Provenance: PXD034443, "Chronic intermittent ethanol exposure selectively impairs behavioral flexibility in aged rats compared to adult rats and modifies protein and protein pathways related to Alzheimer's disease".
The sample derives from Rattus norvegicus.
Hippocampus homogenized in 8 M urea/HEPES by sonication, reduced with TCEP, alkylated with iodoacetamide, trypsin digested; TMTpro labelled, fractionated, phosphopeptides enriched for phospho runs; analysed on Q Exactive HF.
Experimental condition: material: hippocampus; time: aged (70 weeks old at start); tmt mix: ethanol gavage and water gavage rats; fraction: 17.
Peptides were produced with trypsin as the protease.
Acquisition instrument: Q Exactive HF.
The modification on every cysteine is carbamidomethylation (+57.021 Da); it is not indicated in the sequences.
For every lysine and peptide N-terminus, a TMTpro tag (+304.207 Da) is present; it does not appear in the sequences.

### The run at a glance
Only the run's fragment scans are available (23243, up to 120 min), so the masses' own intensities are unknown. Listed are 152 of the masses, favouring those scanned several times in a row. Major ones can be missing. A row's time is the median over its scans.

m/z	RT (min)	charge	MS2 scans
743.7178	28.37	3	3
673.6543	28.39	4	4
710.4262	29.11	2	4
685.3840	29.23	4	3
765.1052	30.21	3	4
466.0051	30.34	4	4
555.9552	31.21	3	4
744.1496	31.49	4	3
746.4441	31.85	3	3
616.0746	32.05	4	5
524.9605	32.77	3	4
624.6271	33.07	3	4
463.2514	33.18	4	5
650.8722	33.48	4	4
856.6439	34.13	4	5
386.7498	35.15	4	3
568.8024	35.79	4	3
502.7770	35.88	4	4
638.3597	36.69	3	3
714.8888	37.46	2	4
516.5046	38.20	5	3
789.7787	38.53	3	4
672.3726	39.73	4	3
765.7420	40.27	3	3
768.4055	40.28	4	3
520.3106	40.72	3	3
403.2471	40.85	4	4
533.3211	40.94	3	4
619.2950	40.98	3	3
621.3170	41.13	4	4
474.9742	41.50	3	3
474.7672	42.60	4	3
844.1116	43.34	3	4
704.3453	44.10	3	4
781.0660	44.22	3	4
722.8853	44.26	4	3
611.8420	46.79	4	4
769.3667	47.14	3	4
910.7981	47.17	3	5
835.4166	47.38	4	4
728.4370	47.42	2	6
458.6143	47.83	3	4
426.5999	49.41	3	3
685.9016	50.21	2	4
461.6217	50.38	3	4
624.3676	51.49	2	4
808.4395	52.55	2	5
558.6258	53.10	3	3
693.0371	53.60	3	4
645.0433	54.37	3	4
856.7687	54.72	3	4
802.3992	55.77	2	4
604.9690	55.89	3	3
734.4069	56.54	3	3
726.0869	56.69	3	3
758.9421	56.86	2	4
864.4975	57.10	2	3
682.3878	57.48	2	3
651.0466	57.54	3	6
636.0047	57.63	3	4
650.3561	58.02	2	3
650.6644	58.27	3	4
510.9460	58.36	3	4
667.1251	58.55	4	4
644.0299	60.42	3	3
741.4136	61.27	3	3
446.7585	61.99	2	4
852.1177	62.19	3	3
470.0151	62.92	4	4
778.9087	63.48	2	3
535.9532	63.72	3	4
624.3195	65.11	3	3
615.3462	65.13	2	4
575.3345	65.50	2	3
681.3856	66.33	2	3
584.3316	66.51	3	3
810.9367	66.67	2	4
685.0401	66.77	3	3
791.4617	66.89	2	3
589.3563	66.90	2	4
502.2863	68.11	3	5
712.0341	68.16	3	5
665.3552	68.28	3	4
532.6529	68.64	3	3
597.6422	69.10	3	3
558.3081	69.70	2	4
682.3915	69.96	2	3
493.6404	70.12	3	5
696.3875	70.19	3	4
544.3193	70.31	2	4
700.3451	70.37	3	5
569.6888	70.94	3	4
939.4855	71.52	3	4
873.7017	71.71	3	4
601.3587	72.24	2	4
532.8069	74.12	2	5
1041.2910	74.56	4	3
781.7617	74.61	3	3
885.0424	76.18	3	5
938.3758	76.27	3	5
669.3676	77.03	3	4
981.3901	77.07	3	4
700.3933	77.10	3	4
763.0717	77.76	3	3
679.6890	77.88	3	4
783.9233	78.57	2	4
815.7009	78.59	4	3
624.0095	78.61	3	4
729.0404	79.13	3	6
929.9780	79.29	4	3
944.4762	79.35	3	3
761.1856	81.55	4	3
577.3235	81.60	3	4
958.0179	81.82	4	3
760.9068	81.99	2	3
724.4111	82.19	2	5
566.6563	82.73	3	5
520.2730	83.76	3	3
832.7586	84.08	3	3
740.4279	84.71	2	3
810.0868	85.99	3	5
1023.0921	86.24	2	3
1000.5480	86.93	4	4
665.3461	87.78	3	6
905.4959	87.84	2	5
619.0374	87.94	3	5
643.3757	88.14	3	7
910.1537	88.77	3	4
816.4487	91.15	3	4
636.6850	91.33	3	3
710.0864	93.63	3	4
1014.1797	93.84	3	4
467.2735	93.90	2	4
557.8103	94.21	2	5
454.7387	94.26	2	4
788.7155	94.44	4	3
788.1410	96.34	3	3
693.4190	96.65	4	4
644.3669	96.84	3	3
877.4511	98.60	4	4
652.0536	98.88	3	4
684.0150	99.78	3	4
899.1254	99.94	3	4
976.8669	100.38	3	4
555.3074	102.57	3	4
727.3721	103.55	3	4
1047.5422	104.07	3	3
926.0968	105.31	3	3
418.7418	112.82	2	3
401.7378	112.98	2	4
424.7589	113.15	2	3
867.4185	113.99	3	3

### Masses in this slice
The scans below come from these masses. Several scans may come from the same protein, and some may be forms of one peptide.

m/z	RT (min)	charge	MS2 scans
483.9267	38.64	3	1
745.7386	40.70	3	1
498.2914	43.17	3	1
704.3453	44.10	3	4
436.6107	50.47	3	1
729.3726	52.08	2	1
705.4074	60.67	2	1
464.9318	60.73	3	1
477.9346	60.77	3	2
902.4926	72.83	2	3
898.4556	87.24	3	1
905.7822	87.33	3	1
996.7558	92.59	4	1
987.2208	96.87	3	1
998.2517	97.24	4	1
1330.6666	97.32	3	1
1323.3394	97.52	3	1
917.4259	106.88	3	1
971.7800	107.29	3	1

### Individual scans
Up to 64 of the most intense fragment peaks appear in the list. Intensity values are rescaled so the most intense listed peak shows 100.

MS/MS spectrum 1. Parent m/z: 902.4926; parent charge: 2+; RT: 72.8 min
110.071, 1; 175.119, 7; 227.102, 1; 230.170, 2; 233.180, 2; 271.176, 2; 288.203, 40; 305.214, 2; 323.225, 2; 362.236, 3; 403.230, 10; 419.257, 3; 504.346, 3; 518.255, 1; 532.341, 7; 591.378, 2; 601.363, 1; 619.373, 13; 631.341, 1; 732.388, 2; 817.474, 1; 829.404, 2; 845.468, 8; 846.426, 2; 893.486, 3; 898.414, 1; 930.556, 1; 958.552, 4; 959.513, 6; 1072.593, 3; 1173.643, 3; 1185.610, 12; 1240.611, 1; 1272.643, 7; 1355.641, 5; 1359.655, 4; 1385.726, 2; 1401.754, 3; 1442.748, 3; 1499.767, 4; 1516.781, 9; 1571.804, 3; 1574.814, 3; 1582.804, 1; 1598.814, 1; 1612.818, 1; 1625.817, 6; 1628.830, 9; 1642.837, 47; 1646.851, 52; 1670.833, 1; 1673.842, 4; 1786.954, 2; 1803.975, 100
Assigned peaks:
m/z 175.119: y1+
m/z 288.203: y2+
m/z 403.230: y3+
m/z 518.255: y4+
m/z 631.341: y5+
m/z 732.388: y6+
m/z 846.426: y7+
m/z 959.513: y8+
m/z 1185.610: y10+
m/z 1272.643: y11+
m/z 1385.726: y12+
m/z 1442.748: y13+
m/z 362.236: b1+
m/z 419.257: b2+
m/z 532.341: b3+
m/z 619.373: b4+
m/z 845.468: b6+
m/z 958.552: b7+
m/z 1072.593: b8+
m/z 1173.643: b9+
m/z 1401.754: b11+
m/z 1516.781: b12+
m/z 271.176: y2-NH3+
m/z 829.404: y7-NH3+
m/z 601.363: b4-H2O+
m/z 504.346: a3+
m/z 591.378: a4+
m/z 817.474: a6+
m/z 930.556: a7+
m/z 893.486: precursor-H2O++
m/z 1803.975: precursor+
m/z 305.214: cleaved tag
Top candidate: GGLSPEINTLDDIR, 0.99

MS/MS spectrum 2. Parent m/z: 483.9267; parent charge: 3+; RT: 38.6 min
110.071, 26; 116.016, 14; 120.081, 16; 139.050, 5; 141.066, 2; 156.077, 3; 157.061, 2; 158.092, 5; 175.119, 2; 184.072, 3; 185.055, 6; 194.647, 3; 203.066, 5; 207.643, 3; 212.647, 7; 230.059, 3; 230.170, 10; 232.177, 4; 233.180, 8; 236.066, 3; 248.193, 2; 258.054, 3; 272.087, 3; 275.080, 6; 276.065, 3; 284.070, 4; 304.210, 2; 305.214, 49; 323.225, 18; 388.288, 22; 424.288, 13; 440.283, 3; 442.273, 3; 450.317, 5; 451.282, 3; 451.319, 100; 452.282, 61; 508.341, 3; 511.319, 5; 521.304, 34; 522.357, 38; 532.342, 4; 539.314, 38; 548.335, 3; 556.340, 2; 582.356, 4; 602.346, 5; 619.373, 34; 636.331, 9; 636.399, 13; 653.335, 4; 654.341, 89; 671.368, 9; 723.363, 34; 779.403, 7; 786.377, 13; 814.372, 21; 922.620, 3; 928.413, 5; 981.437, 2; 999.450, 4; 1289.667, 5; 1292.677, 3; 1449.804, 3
Assigned peaks:
m/z 451.319: y1+
m/z 522.357: y2+
m/z 636.399: y3+
m/z 452.282: b1+
m/z 539.314: b2+
m/z 654.341: b3+
m/z 814.372: b4+
m/z 928.413: b5+
m/z 999.450: b6+
m/z 619.373: y3-NH3+
m/z 779.403: y4-NH3+
m/z 521.304: b2-H2O+
m/z 636.331: b3-H2O+
m/z 981.437: b6-H2O+
m/z 424.288: a1+
m/z 511.319: a2+
m/z 786.377: a4+
m/z 185.055: internal SD-H2O
m/z 203.066: internal SD
m/z 275.080: internal CN
m/z 276.065: internal DC
m/z 120.081: imm(F)
m/z 305.214: cleaved tag
Top candidate: FSDCNAK, 0.99

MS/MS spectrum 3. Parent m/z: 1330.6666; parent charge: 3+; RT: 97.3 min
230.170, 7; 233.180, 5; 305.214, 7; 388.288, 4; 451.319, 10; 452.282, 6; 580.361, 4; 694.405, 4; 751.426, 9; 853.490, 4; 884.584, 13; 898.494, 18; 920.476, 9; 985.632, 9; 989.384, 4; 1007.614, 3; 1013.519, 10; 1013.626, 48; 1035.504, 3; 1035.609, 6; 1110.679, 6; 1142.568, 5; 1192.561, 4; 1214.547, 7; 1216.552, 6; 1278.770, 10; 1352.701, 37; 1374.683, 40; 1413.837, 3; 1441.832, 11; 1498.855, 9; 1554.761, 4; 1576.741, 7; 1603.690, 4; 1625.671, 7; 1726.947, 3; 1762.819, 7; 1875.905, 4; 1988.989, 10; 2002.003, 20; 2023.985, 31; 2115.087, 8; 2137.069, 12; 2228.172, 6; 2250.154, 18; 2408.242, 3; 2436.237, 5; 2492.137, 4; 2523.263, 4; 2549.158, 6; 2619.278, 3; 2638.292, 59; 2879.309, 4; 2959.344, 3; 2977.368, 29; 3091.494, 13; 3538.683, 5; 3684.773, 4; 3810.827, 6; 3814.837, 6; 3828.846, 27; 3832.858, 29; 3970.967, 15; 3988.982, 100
Assigned peaks: none made
Top candidate: no peptide assigned

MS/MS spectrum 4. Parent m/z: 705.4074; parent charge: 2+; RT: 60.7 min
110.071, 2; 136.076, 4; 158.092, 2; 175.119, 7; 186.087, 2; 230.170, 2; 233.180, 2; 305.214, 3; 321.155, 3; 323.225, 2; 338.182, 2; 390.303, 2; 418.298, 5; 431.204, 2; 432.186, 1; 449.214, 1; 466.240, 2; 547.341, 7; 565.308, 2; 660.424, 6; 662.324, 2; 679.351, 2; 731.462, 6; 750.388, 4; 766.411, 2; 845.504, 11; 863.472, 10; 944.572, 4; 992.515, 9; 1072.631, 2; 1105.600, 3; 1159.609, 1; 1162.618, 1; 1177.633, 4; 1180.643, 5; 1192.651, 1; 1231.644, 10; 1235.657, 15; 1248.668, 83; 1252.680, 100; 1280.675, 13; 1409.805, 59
Assigned peaks:
m/z 175.119: y1+
m/z 338.182: y2+
m/z 466.240: y3+
m/z 565.308: y4+
m/z 679.351: y5+
m/z 750.388: y6+
m/z 863.472: y7+
m/z 992.515: y8+
m/z 418.298: b1+
m/z 547.341: b2+
m/z 660.424: b3+
m/z 731.462: b4+
m/z 845.504: b5+
m/z 944.572: b6+
m/z 1072.631: b7+
m/z 158.092: y1-NH3+
m/z 321.155: y2-NH3+
m/z 449.214: y3-NH3+
m/z 662.324: y5-NH3+
m/z 390.303: a1+
m/z 1409.805: precursor+
m/z 136.076: imm(Y)
m/z 305.214: cleaved tag
Top candidate: LEIANVQYR, 0.99

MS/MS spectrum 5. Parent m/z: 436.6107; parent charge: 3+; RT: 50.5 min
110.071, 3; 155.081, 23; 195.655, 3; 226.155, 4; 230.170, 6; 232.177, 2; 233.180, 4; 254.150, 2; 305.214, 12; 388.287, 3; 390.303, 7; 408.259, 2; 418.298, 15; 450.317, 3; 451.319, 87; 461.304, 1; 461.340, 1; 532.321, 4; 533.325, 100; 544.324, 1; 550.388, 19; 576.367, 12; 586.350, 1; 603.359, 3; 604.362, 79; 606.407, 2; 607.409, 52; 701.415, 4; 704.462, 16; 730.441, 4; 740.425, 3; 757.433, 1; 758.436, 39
Assigned peaks:
m/z 451.319: y1+
m/z 550.388: y2+
m/z 607.409: y3+
m/z 704.462: y4+
m/z 418.298: b1+
m/z 533.325: b2+
m/z 604.362: b3+
m/z 701.415: b4+
m/z 758.436: b5+
m/z 586.350: b3-H2O+
m/z 740.425: b5-H2O+
m/z 390.303: a1+
m/z 576.367: a3+
m/z 730.441: a5+
m/z 155.081: internal PG
m/z 254.150: internal PGV
m/z 305.214: cleaved tag
Top candidate: IDAPGVK, 0.99

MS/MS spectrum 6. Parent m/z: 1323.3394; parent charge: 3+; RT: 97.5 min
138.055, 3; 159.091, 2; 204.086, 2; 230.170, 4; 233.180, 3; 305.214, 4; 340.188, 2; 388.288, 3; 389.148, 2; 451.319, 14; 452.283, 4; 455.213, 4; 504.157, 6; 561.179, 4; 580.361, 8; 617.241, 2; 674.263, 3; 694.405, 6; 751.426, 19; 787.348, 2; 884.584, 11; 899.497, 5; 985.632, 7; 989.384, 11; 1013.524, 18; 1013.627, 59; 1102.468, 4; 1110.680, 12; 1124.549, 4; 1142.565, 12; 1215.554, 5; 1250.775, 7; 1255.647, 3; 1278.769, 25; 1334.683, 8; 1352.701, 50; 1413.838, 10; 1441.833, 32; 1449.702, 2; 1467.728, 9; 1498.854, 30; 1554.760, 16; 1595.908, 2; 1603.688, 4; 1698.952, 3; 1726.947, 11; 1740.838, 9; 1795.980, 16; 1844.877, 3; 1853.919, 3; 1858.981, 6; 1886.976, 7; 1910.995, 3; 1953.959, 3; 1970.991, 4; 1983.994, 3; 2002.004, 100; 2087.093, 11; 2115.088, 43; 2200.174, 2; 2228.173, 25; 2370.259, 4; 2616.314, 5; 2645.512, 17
Assigned peaks:
m/z 451.319: y1+
m/z 580.361: y2+
m/z 694.405: y3+
m/z 751.426: y4+
m/z 1013.524: y6+
m/z 1142.565: y7+
m/z 1255.647: y8+
m/z 1352.701: y9+
m/z 1467.728: y10+
m/z 1554.760: y11+
m/z 1740.838: y12+
m/z 1853.919: y13+
m/z 452.283: b1+
m/z 884.584: b2+
m/z 1013.627: b3+
m/z 1110.680: b4+
m/z 1278.769: b6+
m/z 1441.833: b7+
m/z 1498.854: b8+
m/z 1595.908: b9+
m/z 1726.947: b10+
m/z 1886.976: b11+
m/z 2002.004: b12+
m/z 2115.088: b13+
m/z 2228.173: b14+
m/z 2616.314: b17+
m/z 1124.549: y7-H2O+
m/z 1334.683: y9-H2O+
m/z 1983.994: b12-H2O+
m/z 985.632: a3+
m/z 1250.775: a6+
m/z 1413.838: a7+
m/z 1698.952: a10+
m/z 1858.981: a11+
m/z 2087.093: a13+
m/z 2200.174: a14+
m/z 340.188: internal PLE
m/z 389.148: internal CDI
m/z 455.213: internal DPLE
m/z 504.157: internal PMCD
m/z 617.241: internal PMCDI
m/z 159.091: imm(W)
m/z 305.214: cleaved tag
Top candidate: FKEPPAYGPMCDILWSDPLEDFGNEK, 0.99

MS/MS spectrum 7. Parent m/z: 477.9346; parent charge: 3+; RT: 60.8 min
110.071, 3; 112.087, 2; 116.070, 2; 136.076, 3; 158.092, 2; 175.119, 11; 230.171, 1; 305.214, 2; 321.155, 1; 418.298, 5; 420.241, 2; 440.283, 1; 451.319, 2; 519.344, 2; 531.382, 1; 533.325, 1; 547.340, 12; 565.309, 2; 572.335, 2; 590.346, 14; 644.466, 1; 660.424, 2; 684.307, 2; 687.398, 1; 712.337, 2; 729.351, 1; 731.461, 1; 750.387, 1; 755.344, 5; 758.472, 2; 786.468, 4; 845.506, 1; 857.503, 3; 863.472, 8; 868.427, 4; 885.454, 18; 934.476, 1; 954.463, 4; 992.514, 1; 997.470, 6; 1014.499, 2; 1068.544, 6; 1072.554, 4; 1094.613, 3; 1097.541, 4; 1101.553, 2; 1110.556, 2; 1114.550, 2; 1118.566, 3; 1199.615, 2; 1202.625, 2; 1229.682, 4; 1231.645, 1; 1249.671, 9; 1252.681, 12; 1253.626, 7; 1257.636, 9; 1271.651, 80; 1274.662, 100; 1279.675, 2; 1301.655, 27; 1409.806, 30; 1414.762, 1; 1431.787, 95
Assigned peaks: none made
Top candidate: unidentified

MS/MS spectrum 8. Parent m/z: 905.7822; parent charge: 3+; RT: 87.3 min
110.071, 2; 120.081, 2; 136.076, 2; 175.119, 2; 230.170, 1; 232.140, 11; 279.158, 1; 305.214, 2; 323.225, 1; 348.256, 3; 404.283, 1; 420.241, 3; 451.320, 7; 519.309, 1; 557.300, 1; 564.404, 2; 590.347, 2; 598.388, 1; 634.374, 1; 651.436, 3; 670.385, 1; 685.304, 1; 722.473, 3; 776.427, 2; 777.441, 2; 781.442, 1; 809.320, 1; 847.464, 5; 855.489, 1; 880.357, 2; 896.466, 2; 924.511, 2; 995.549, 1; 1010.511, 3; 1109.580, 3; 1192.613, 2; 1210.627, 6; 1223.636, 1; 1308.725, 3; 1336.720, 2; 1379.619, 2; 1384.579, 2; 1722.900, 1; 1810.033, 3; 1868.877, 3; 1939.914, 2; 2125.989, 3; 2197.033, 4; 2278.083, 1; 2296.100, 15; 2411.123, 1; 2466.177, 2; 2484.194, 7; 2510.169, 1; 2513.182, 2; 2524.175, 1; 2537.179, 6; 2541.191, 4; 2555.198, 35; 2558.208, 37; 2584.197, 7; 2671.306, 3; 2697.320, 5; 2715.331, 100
Assigned peaks: none made
Top candidate: none found

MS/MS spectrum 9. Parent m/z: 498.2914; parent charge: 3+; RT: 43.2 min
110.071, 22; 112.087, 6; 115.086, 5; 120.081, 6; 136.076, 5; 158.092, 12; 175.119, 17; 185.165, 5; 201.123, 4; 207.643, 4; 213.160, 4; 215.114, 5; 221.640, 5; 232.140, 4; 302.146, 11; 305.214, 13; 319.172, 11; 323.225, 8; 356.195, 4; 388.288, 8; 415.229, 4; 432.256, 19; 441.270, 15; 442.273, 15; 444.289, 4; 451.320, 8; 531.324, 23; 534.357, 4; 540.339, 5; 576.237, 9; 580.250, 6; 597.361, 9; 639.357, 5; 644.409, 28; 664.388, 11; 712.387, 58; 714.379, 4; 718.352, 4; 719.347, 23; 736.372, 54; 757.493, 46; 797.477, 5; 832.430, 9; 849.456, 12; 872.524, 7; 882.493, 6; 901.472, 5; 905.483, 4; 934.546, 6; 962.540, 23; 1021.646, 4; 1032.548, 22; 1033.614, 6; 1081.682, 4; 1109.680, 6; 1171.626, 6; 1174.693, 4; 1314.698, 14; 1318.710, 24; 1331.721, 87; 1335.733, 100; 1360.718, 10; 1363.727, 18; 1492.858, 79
Assigned peaks:
m/z 175.119: y1+
m/z 232.140: y2+
m/z 319.172: y3+
m/z 432.256: y4+
m/z 531.324: y5+
m/z 644.409: y6+
m/z 757.493: y7+
m/z 872.524: y8+
m/z 1032.548: y9+
m/z 736.372: b3+
m/z 849.456: b4+
m/z 962.540: b5+
m/z 1174.693: b7+
m/z 158.092: y1-NH3+
m/z 215.114: y2-NH3+
m/z 302.146: y3-NH3+
m/z 415.229: y4-NH3+
m/z 719.347: b3-NH3+
m/z 832.430: b4-NH3+
m/z 934.546: a5+
m/z 1492.858: precursor+
m/z 441.270: internal DIIV
m/z 112.087: imm(R-NH3)
m/z 305.214: cleaved tag
Top candidate: RCDIIVISGR, 0.99

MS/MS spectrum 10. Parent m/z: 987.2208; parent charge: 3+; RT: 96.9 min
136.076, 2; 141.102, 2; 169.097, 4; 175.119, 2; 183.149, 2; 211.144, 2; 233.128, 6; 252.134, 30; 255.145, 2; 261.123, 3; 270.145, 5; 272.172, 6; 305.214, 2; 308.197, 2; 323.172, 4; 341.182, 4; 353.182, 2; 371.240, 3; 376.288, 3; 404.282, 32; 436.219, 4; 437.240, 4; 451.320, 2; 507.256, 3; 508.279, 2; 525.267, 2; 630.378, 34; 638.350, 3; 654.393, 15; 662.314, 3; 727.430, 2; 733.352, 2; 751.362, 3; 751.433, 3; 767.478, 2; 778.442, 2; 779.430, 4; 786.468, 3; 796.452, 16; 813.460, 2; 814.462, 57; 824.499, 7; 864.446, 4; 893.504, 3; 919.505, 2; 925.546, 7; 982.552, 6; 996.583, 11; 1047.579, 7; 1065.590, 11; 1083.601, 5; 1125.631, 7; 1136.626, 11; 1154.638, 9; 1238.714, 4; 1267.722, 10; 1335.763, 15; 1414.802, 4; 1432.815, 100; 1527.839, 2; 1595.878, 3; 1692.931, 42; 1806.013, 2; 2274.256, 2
Assigned peaks:
m/z 175.119: y1+
m/z 272.172: y2+
m/z 371.240: y3+
m/z 654.393: y6+
m/z 767.478: y7+
m/z 824.499: y8+
m/z 925.546: y9+
m/z 996.583: y10+
m/z 1125.631: y11+
m/z 1238.714: y12+
m/z 1335.763: y13+
m/z 1432.815: y14+
m/z 1595.878: y15+
m/z 1692.931: y16+
m/z 1806.013: y17+
m/z 404.282: b1+
m/z 630.378: b3+
m/z 727.430: b4+
m/z 814.462: b5+
m/z 982.552: b7+
m/z 1083.601: b8+
m/z 1154.638: b9+
m/z 1267.722: b10+
m/z 1527.839: b12+
m/z 255.145: y2-NH3+
m/z 1414.802: y14-H2O+
m/z 796.452: b5-H2O+
m/z 893.504: b6-H2O+
m/z 1065.590: b8-H2O+
m/z 1136.626: b9-H2O+
m/z 376.288: a1+
m/z 786.468: a5+
m/z 141.102: internal PA-CO
m/z 169.097: internal PA
m/z 183.149: internal LP-CO
m/z 211.144: internal LP
m/z 233.128: internal PY-CO
m/z 252.134: internal PAT-H2O
m/z 261.123: internal PY
m/z 270.145: internal PAT
m/z 308.197: internal PPL
m/z 341.182: internal PATA
m/z 353.182: internal PSPA
m/z 437.240: internal PPLE
m/z 508.279: internal PPLEA
m/z 525.267: internal PSPATA
m/z 136.076: imm(Y)
m/z 305.214: cleaved tag
Top candidate: VPEPSPATALPYPPLEATGLPSVVPR, 0.99

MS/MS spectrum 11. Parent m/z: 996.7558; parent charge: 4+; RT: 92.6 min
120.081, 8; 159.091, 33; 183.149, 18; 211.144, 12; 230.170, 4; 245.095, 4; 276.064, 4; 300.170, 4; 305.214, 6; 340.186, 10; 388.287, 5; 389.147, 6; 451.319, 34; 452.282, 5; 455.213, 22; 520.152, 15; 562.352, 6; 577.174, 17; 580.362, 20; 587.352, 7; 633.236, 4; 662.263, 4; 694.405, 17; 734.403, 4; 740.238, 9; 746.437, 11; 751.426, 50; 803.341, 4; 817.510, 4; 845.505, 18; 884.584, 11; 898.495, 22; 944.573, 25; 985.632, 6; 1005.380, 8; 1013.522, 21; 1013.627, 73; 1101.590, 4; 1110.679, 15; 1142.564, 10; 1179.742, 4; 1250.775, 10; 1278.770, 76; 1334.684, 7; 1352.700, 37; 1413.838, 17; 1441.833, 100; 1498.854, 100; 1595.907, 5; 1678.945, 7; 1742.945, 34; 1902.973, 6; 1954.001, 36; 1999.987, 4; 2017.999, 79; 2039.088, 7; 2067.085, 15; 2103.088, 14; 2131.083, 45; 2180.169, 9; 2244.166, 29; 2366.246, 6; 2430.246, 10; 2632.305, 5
Against scan 6, this peptide measures about 16.00 Da heavier. Shared peaks include that scan's b9+, y1+, y2+, y3+, y4+, y6+, y7+ and y9+. Moved by the same mass: that scan's b10+ to 1742.945, b11+ to 1902.973, b12+ to 2017.999, b13+ to 2131.083, b14+ to 2244.166.
Assigned peaks:
m/z 451.319: y1+
m/z 580.362: y2+
m/z 694.405: y3+
m/z 751.426: y4+
m/z 898.495: y5+
m/z 1013.522: y6+
m/z 1142.564: y7+
m/z 1352.700: y9+
m/z 452.282: b1+
m/z 884.584: b2+
m/z 1013.627: b3+
m/z 1110.679: b4+
m/z 1278.770: b6+
m/z 1441.833: b7+
m/z 1498.854: b8+
m/z 1595.907: b9+
m/z 1742.945: b10+
m/z 1902.973: b11+
m/z 2017.999: b12+
m/z 2131.083: b13+
m/z 2244.166: b14+
m/z 2430.246: b15+
m/z 2632.305: b17+
m/z 562.352: y2-H2O+
m/z 734.403: y4-NH3+
m/z 1334.684: y9-H2O+
m/z 1678.945: b10-CH4SO+
m/z 1954.001: b12-CH4SO+
m/z 1999.987: b12-H2O+
m/z 2067.085: b13-CH4SO+
m/z 2180.169: b14-CH4SO+
m/z 2366.246: b15-CH4SO+
m/z 985.632: a3+
m/z 1250.775: a6+
m/z 1413.838: a7+
m/z 2103.088: a13+
m/z 183.149: internal PL-CO
m/z 211.144: internal PL
m/z 245.095: internal PM[Oxidation]
m/z 276.064: internal CD
m/z 300.170: internal LW
m/z 340.186: internal PLE
m/z 389.147: internal CDI
m/z 455.213: internal DPLE
m/z 520.152: internal PM[Oxidation]CD
m/z 633.236: internal PM[Oxidation]CDI
m/z 120.081: imm(F)
m/z 159.091: imm(W)
m/z 305.214: cleaved tag
Top candidate: FKEPPAYGPM[Oxidation]CDILWSDPLEDFGNEK, 0.99

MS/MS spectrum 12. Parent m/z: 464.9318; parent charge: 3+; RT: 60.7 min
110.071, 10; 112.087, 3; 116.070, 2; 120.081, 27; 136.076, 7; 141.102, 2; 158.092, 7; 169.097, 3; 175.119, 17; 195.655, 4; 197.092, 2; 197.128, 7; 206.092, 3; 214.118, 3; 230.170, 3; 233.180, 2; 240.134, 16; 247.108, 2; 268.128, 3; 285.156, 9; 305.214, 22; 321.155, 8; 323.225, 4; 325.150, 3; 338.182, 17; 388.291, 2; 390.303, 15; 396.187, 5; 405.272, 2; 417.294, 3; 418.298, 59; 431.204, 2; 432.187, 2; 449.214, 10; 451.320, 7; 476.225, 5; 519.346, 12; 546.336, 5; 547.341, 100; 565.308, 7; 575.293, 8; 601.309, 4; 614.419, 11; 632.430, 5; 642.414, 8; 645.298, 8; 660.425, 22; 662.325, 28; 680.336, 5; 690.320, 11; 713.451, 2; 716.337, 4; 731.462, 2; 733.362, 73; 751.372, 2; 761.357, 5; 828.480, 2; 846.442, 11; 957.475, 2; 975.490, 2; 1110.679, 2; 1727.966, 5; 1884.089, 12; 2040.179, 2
Assigned peaks:
m/z 175.119: y1+
m/z 338.182: y2+
m/z 449.214: y3+
m/z 662.325: y5+
m/z 733.362: y6+
m/z 846.442: y7+
m/z 975.490: y8+
m/z 418.298: b1+
m/z 547.341: b2+
m/z 660.425: b3+
m/z 731.462: b4+
m/z 158.092: y1-NH3+
m/z 321.155: y2-NH3+
m/z 431.204: y3-H2O+
m/z 432.187: y3-NH3+
m/z 645.298: y5-NH3+
m/z 716.337: y6-NH3+
m/z 957.475: y8-H2O+
m/z 642.414: b3-H2O+
m/z 713.451: b4-H2O+
m/z 828.480: b5-NH3+
m/z 390.303: a1+
m/z 519.346: a2+
m/z 632.430: a3+
m/z 214.118: internal NV
m/z 285.156: internal ANV
m/z 325.150: internal NVQ[Ammonia-loss]
m/z 396.187: internal ANVQ[Ammonia-loss]
m/z 112.087: imm(R-NH3)
m/z 136.076: imm(Y)
m/z 305.214: cleaved tag
Top candidate: LEIANVQ[Ammonia-loss]YR, 0.50; alternatively LEIAN[Ammonia-loss]VQYR, 0.25

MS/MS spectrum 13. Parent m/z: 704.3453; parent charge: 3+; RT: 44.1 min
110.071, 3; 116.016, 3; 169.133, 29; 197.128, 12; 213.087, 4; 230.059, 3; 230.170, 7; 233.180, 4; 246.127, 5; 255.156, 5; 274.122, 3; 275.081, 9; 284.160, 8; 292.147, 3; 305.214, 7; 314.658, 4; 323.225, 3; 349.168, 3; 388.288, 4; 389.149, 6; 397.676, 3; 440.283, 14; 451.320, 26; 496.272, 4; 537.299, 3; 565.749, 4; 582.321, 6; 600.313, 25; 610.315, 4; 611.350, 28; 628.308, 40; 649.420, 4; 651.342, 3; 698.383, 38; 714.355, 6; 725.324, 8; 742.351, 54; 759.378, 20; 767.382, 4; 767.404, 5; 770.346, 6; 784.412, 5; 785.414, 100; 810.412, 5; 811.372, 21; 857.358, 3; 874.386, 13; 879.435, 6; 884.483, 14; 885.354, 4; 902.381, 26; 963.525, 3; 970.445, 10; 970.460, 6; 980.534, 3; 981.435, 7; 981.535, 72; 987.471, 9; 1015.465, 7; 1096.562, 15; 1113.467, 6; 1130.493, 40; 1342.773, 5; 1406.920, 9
Assigned peaks:
m/z 451.320: y1+
m/z 611.350: y2+
m/z 698.383: y3+
m/z 785.414: y4+
m/z 884.483: y5+
m/z 981.535: y6+
m/z 1096.562: y7+
m/z 628.308: b2+
m/z 742.351: b3+
m/z 902.381: b4+
m/z 1015.465: b5+
m/z 1130.493: b6+
m/z 767.404: y4-H2O+
m/z 963.525: y6-H2O+
m/z 725.324: b3-NH3+
m/z 885.354: b4-NH3+
m/z 1113.467: b6-NH3+
m/z 600.313: a2+
m/z 714.355: a3+
m/z 874.386: a4+
m/z 987.471: a5+
m/z 169.133: internal PV-CO
m/z 197.128: internal PV
m/z 213.087: internal DP
m/z 246.127: internal CL-CO
m/z 274.122: internal CL
m/z 275.081: internal NC
m/z 284.160: internal PVS
m/z 389.149: internal CLD
m/z 305.214: cleaved tag
Top candidate: CYNCLDPVSSCK, 0.99

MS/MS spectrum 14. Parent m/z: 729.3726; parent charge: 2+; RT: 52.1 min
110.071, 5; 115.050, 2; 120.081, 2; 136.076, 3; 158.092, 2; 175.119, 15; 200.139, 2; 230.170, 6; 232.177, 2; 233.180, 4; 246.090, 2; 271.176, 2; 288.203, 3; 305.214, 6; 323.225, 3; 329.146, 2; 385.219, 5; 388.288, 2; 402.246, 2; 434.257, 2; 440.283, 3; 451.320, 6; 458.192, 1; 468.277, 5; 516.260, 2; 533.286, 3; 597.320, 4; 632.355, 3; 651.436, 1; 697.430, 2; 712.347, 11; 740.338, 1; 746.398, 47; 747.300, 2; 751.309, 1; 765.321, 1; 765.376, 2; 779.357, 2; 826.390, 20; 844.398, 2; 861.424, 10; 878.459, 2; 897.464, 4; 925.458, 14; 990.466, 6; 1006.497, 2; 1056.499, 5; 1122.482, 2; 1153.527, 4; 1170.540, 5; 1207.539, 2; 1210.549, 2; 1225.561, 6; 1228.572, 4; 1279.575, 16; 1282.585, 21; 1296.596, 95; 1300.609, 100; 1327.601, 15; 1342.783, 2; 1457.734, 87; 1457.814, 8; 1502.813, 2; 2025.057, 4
Assigned peaks:
m/z 175.119: y1+
m/z 288.203: y2+
m/z 402.246: y3+
m/z 533.286: y4+
m/z 632.355: y5+
m/z 746.398: y6+
m/z 861.424: y7+
m/z 990.466: y8+
m/z 468.277: b1+
m/z 597.320: b2+
m/z 712.347: b3+
m/z 826.390: b4+
m/z 925.458: b5+
m/z 1056.499: b6+
m/z 1170.540: b7+
m/z 158.092: y1-NH3+
m/z 271.176: y2-NH3+
m/z 385.219: y3-NH3+
m/z 516.260: y4-NH3+
m/z 844.398: y7-NH3+
m/z 440.283: a1+
m/z 897.464: a5+
m/z 1457.734: precursor+
m/z 329.146: internal N[Deamidated]NV
m/z 136.076: imm(Y)
m/z 305.214: cleaved tag
Top candidate: YEN[Deamidated]NVMNIR, 0.99

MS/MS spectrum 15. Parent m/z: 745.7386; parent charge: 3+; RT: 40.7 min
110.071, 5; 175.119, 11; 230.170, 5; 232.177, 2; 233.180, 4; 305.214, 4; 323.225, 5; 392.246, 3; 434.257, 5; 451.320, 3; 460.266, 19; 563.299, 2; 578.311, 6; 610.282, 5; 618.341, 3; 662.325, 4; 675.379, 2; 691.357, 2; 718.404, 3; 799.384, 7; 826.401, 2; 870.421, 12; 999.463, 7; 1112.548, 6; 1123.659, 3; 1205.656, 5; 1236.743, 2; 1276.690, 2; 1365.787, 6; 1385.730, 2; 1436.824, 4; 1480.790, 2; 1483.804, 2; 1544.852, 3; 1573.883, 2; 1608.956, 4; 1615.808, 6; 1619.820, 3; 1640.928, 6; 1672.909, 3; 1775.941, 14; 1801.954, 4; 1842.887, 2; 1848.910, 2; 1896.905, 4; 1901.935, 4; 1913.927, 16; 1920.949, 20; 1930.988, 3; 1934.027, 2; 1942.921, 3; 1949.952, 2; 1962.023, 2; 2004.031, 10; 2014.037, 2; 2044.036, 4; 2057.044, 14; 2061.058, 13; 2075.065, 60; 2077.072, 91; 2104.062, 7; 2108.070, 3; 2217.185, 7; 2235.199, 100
Assigned peaks:
m/z 175.119: y1+
m/z 460.266: y3+
m/z 662.325: y5+
m/z 799.384: y6+
m/z 870.421: y7+
m/z 999.463: y8+
m/z 1112.548: y9+
m/z 1544.852: y10+
m/z 1672.909: y11+
m/z 1801.954: y12+
m/z 434.257: b1+
m/z 563.299: b2+
m/z 691.357: b3+
m/z 1123.659: b4+
m/z 1236.743: b5+
m/z 1365.787: b6+
m/z 1436.824: b7+
m/z 1573.883: b8+
m/z 1775.941: b10+
m/z 1962.023: b11+
m/z 1934.027: a11+
m/z 2235.199: precursor+
m/z 110.071: imm(H)
m/z 305.214: cleaved tag
Top candidate: EEQKLEAHSDWVR, 0.99

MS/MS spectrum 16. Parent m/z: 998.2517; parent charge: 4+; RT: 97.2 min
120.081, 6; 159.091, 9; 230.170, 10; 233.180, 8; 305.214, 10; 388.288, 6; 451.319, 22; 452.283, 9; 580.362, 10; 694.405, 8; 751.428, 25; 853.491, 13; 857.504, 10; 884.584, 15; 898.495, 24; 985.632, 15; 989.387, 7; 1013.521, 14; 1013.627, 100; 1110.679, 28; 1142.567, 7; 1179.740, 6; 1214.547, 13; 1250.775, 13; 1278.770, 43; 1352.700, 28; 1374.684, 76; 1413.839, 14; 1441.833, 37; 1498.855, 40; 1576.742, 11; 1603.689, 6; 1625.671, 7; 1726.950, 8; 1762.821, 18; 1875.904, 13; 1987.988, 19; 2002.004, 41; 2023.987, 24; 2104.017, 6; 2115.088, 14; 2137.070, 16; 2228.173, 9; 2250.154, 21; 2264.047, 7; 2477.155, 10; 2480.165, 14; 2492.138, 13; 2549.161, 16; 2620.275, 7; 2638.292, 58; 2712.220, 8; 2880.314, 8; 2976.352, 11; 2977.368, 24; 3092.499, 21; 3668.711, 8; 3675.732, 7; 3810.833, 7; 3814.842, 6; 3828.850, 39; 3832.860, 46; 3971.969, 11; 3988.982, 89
Relative to scan 6, the neutral mass is about 21.98 Da heavier. Shared peaks include scan 6's b14+, y1+, y2+, y3+, y4+, y6+, y7+ and y9+. Shifted by that mass: scan 6's b17+ to 2638.292, y11+ to 1576.742, y12+ to 1762.821, y13+ to 1875.904.
Assigned peaks:
m/z 451.319: y1+
m/z 580.362: y2+
m/z 694.405: y3+
m/z 751.428: y4+
m/z 898.495: y5+
m/z 1013.521: y6+
m/z 1142.567: y7+
m/z 1352.700: y9+
m/z 1576.742: y11+
m/z 1762.821: y12+
m/z 1875.904: y13+
m/z 2104.017: y15+
m/z 2264.047: y16+
m/z 2492.138: y18+
m/z 2549.161: y19+
m/z 2712.220: y20+
m/z 2880.314: y22+
m/z 2977.368: y23+
m/z 452.283: b1+
m/z 884.584: b2+
m/z 1013.627: b3+
m/z 1110.679: b4+
m/z 1278.770: b6+
m/z 1441.833: b7+
m/z 1498.855: b8+
m/z 1726.950: b10+
m/z 2002.004: b12+
m/z 2115.088: b13+
m/z 2228.173: b14+
m/z 2638.292: b17+
m/z 3092.499: b21+
m/z 2620.275: b17-H2O+
m/z 985.632: a3+
m/z 1250.775: a6+
m/z 1413.839: a7+
m/z 120.081: imm(F)
m/z 159.091: imm(W)
m/z 305.214: cleaved tag
Top candidate: FKEPPAYGPMCDILWSDPLEDFGNEK plus a sodium ion in place of a proton (+21.982 Da), site not determined, 0.90

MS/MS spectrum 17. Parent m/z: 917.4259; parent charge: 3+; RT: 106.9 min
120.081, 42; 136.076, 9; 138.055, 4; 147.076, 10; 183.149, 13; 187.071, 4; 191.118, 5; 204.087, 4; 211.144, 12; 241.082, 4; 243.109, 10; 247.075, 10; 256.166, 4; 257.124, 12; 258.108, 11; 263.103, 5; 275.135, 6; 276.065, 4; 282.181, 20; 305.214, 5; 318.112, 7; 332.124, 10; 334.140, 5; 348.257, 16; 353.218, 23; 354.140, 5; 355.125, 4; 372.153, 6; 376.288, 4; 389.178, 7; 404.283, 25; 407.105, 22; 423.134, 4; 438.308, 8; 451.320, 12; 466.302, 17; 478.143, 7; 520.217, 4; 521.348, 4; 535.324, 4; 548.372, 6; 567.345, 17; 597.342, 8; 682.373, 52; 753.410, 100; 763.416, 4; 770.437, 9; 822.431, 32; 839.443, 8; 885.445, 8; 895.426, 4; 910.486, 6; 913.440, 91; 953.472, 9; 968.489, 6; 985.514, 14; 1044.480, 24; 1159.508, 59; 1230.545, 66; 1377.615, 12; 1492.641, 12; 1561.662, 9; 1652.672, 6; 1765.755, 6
Assigned peaks:
m/z 147.076: y1+
m/z 275.135: y2+
m/z 389.178: y3+
m/z 520.217: y4+
m/z 985.514: y9+
m/z 404.283: b1+
m/z 567.345: b2+
m/z 682.373: b3+
m/z 753.410: b4+
m/z 913.440: b5+
m/z 1044.480: b6+
m/z 1159.508: b7+
m/z 1230.545: b8+
m/z 1377.615: b9+
m/z 1492.641: b10+
m/z 1652.672: b11+
m/z 1765.755: b12+
m/z 257.124: y2-H2O+
m/z 258.108: y2-NH3+
m/z 372.153: y3-NH3+
m/z 968.489: y9-NH3+
m/z 895.426: b5-H2O+
m/z 376.288: a1+
m/z 885.445: a5+
m/z 183.149: internal LP-CO
m/z 187.071: internal DA
m/z 211.144: internal LP
m/z 243.109: internal NQ
m/z 247.075: internal MD
m/z 256.166: internal LAA
m/z 263.103: internal FD
m/z 276.065: internal DC
m/z 282.181: internal PLA
m/z 318.112: internal MDA
m/z 334.140: internal DAF
m/z 353.218: internal PLAA
m/z 407.105: internal CMD
m/z 423.134: internal FDC
m/z 466.302: internal PLAAL
m/z 478.143: internal DACM
m/z 597.342: internal PLAALM
m/z 120.081: imm(F)
m/z 136.076: imm(Y)
m/z 305.214: cleaved tag
Top candidate: VYDACMDAFDCLPLAALMNQQ, 0.99

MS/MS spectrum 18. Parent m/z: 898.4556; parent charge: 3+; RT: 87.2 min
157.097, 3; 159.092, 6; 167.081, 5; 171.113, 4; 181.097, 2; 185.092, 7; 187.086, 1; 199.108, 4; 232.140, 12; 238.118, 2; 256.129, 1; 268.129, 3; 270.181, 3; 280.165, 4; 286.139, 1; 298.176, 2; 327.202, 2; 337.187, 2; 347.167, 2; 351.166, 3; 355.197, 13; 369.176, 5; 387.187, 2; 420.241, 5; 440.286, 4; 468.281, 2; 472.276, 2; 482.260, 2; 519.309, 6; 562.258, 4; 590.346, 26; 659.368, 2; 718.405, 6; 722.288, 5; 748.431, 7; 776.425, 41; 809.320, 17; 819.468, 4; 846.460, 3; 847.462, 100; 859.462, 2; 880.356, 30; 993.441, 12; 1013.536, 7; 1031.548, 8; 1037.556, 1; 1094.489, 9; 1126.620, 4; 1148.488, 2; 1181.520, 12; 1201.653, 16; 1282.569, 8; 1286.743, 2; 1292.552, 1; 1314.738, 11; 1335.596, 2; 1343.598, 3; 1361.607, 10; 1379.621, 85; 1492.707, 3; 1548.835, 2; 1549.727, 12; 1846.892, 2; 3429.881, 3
Assigned peaks:
m/z 232.140: y2+
m/z 347.167: y3+
m/z 238.118: y4++
m/z 562.258: y5+
m/z 722.288: y6+
m/z 809.320: y7+
m/z 880.356: y8+
m/z 993.441: y9+
m/z 1094.489: y10+
m/z 1181.520: y11+
m/z 1282.569: y12+
m/z 1379.621: y13+
m/z 1492.707: y14+
m/z 1549.727: y15+
m/z 1846.892: y18+
m/z 420.241: b1+
m/z 519.309: b2+
m/z 590.346: b3+
m/z 776.425: b4+
m/z 847.462: b5+
m/z 1031.548: b7+
m/z 1201.653: b9+
m/z 1314.738: b10+
m/z 1361.607: y13-H2O+
m/z 1013.536: b7-H2O+
m/z 1126.620: b8-H2O+
m/z 748.431: a4+
m/z 819.468: a5+
m/z 1286.743: a10+
m/z 157.097: internal PS-CO
m/z 167.081: internal PS-H2O
m/z 171.113: internal VA
m/z 181.097: internal PT-H2O
m/z 185.092: internal PS
m/z 199.108: internal PT
m/z 256.129: internal APS
m/z 268.129: internal PTS-H2O
m/z 280.165: internal PSI-H2O
m/z 286.139: internal PTS
m/z 298.176: internal PSI
m/z 355.197: internal PSIG
m/z 387.187: internal PTST
m/z 468.281: internal PSIGL
m/z 159.092: imm(W)
Top candidate: DVAWAPSIGLPTSTIASCSQDGR, 0.99

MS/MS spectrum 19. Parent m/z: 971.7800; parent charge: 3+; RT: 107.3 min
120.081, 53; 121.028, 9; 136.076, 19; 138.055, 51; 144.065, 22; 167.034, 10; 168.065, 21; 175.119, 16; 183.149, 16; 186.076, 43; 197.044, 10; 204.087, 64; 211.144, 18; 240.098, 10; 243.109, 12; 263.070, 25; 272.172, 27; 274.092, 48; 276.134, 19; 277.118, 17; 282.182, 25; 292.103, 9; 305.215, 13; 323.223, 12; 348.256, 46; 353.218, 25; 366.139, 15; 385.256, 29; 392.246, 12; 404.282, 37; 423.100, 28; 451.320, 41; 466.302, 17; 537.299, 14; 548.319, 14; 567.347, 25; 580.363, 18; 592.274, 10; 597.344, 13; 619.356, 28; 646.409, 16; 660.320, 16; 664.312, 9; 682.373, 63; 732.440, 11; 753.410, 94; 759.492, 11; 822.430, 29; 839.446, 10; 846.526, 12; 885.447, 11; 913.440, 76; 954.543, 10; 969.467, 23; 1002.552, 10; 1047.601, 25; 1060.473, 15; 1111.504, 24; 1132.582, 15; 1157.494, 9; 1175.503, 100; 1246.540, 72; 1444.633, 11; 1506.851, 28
Against scan 17, the neutral mass is about 163.06 Da heavier. The peaks in common include that scan's b1+, b2+, b3+, b4+ and b5+.
Assigned peaks:
m/z 1132.582: y10+
m/z 404.282: b1+
m/z 567.347: b2+
m/z 682.373: b3+
m/z 753.410: b4+
m/z 913.440: b5+
m/z 1060.473: b6+
m/z 1175.503: b7+
m/z 1246.540: b8+
m/z 276.134: y2-H2O+
m/z 277.118: y2-NH3+
m/z 1111.504: b7-CH4SO+
m/z 1157.494: b7-H2O+
m/z 1444.633: b10-CH4SO+
m/z 885.447: a5+
m/z 282.182: internal PLA
m/z 353.218: internal PLAA
m/z 423.100: internal CM[Oxidation]D
m/z 466.302: internal PLAAL
m/z 597.344: internal PLAALM
m/z 120.081: imm(F)
m/z 136.076: imm(Y)
m/z 305.215: cleaved tag
Top candidate: VYDACM[Oxidation]DAFDCLPLAALMNQQF, 0.90

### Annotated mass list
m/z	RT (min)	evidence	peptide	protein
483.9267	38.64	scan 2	FSDCNAK	Cd59
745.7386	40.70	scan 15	EEQKLEAHSDWVR	Sec13
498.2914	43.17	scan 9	RCDIIVISGR	Hdlbp
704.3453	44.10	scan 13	CYNCLDPVSSCK	Cd59
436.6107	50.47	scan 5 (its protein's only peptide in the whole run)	IDAPGVK	Xpnpep1 (rests on one peptide)
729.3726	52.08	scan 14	YEN[Deamidated]NVMNIR	Ppp3ca (or a close relative)
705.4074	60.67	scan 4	LEIANVQYR	Cd59
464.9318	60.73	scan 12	LEIANVQ[Ammonia-loss]YR (only a guess)	Cd59, if the peptide is right
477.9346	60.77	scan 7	unlabelled	-
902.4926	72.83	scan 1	GGLSPEINTLDDIR	Ppp3ca
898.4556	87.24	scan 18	DVAWAPSIGLPTSTIASCSQDGR	Sec13
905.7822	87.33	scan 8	unlabelled	-
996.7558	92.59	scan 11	FKEPPAYGPM[Oxidation]CDILWSDPLEDFGNEK	Ppp3ca
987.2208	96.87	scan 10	VPEPSPATALPYPPLEATGLPSVVPR	Vps37b
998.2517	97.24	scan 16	FKEPPAYGPMCDILWSDPLEDFGNEK plus a sodium ion in place of a proton (+21.982 Da), site not determined	Ppp3ca
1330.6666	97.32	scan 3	unlabelled	-
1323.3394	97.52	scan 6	FKEPPAYGPMCDILWSDPLEDFGNEK	Ppp3ca
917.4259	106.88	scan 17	VYDACMDAFDCLPLAALMNQQ	Ppp3ca
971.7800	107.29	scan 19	VYDACM[Oxidation]DAFDCLPLAALMNQQF	Ppp3ca

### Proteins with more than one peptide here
- Scans 1, 6, 11, 14, 16, 17 and 19: 5 peptides of Protein phosphatase 3 catalytic subunit alpha (Ppp3ca, P63329). These scans cover residues 174-195, 200-213, 218-243 and 324-332 of its 521 residues. 1 of the peptides could also come from a close relative.
- Scans 2, 4 and 13: 3 peptides of CD59 glycoprotein (Cd59, P27274). These scans cover residues 25-36, 64-70 and 76-84 of its 126 residues. Scan 12 may belong here too.
- Scans 15 and 18: 2 peptides of Protein SEC13 homolog (Sec13, Q5XFW8). These scans cover residues 204-239 of its 322 residues.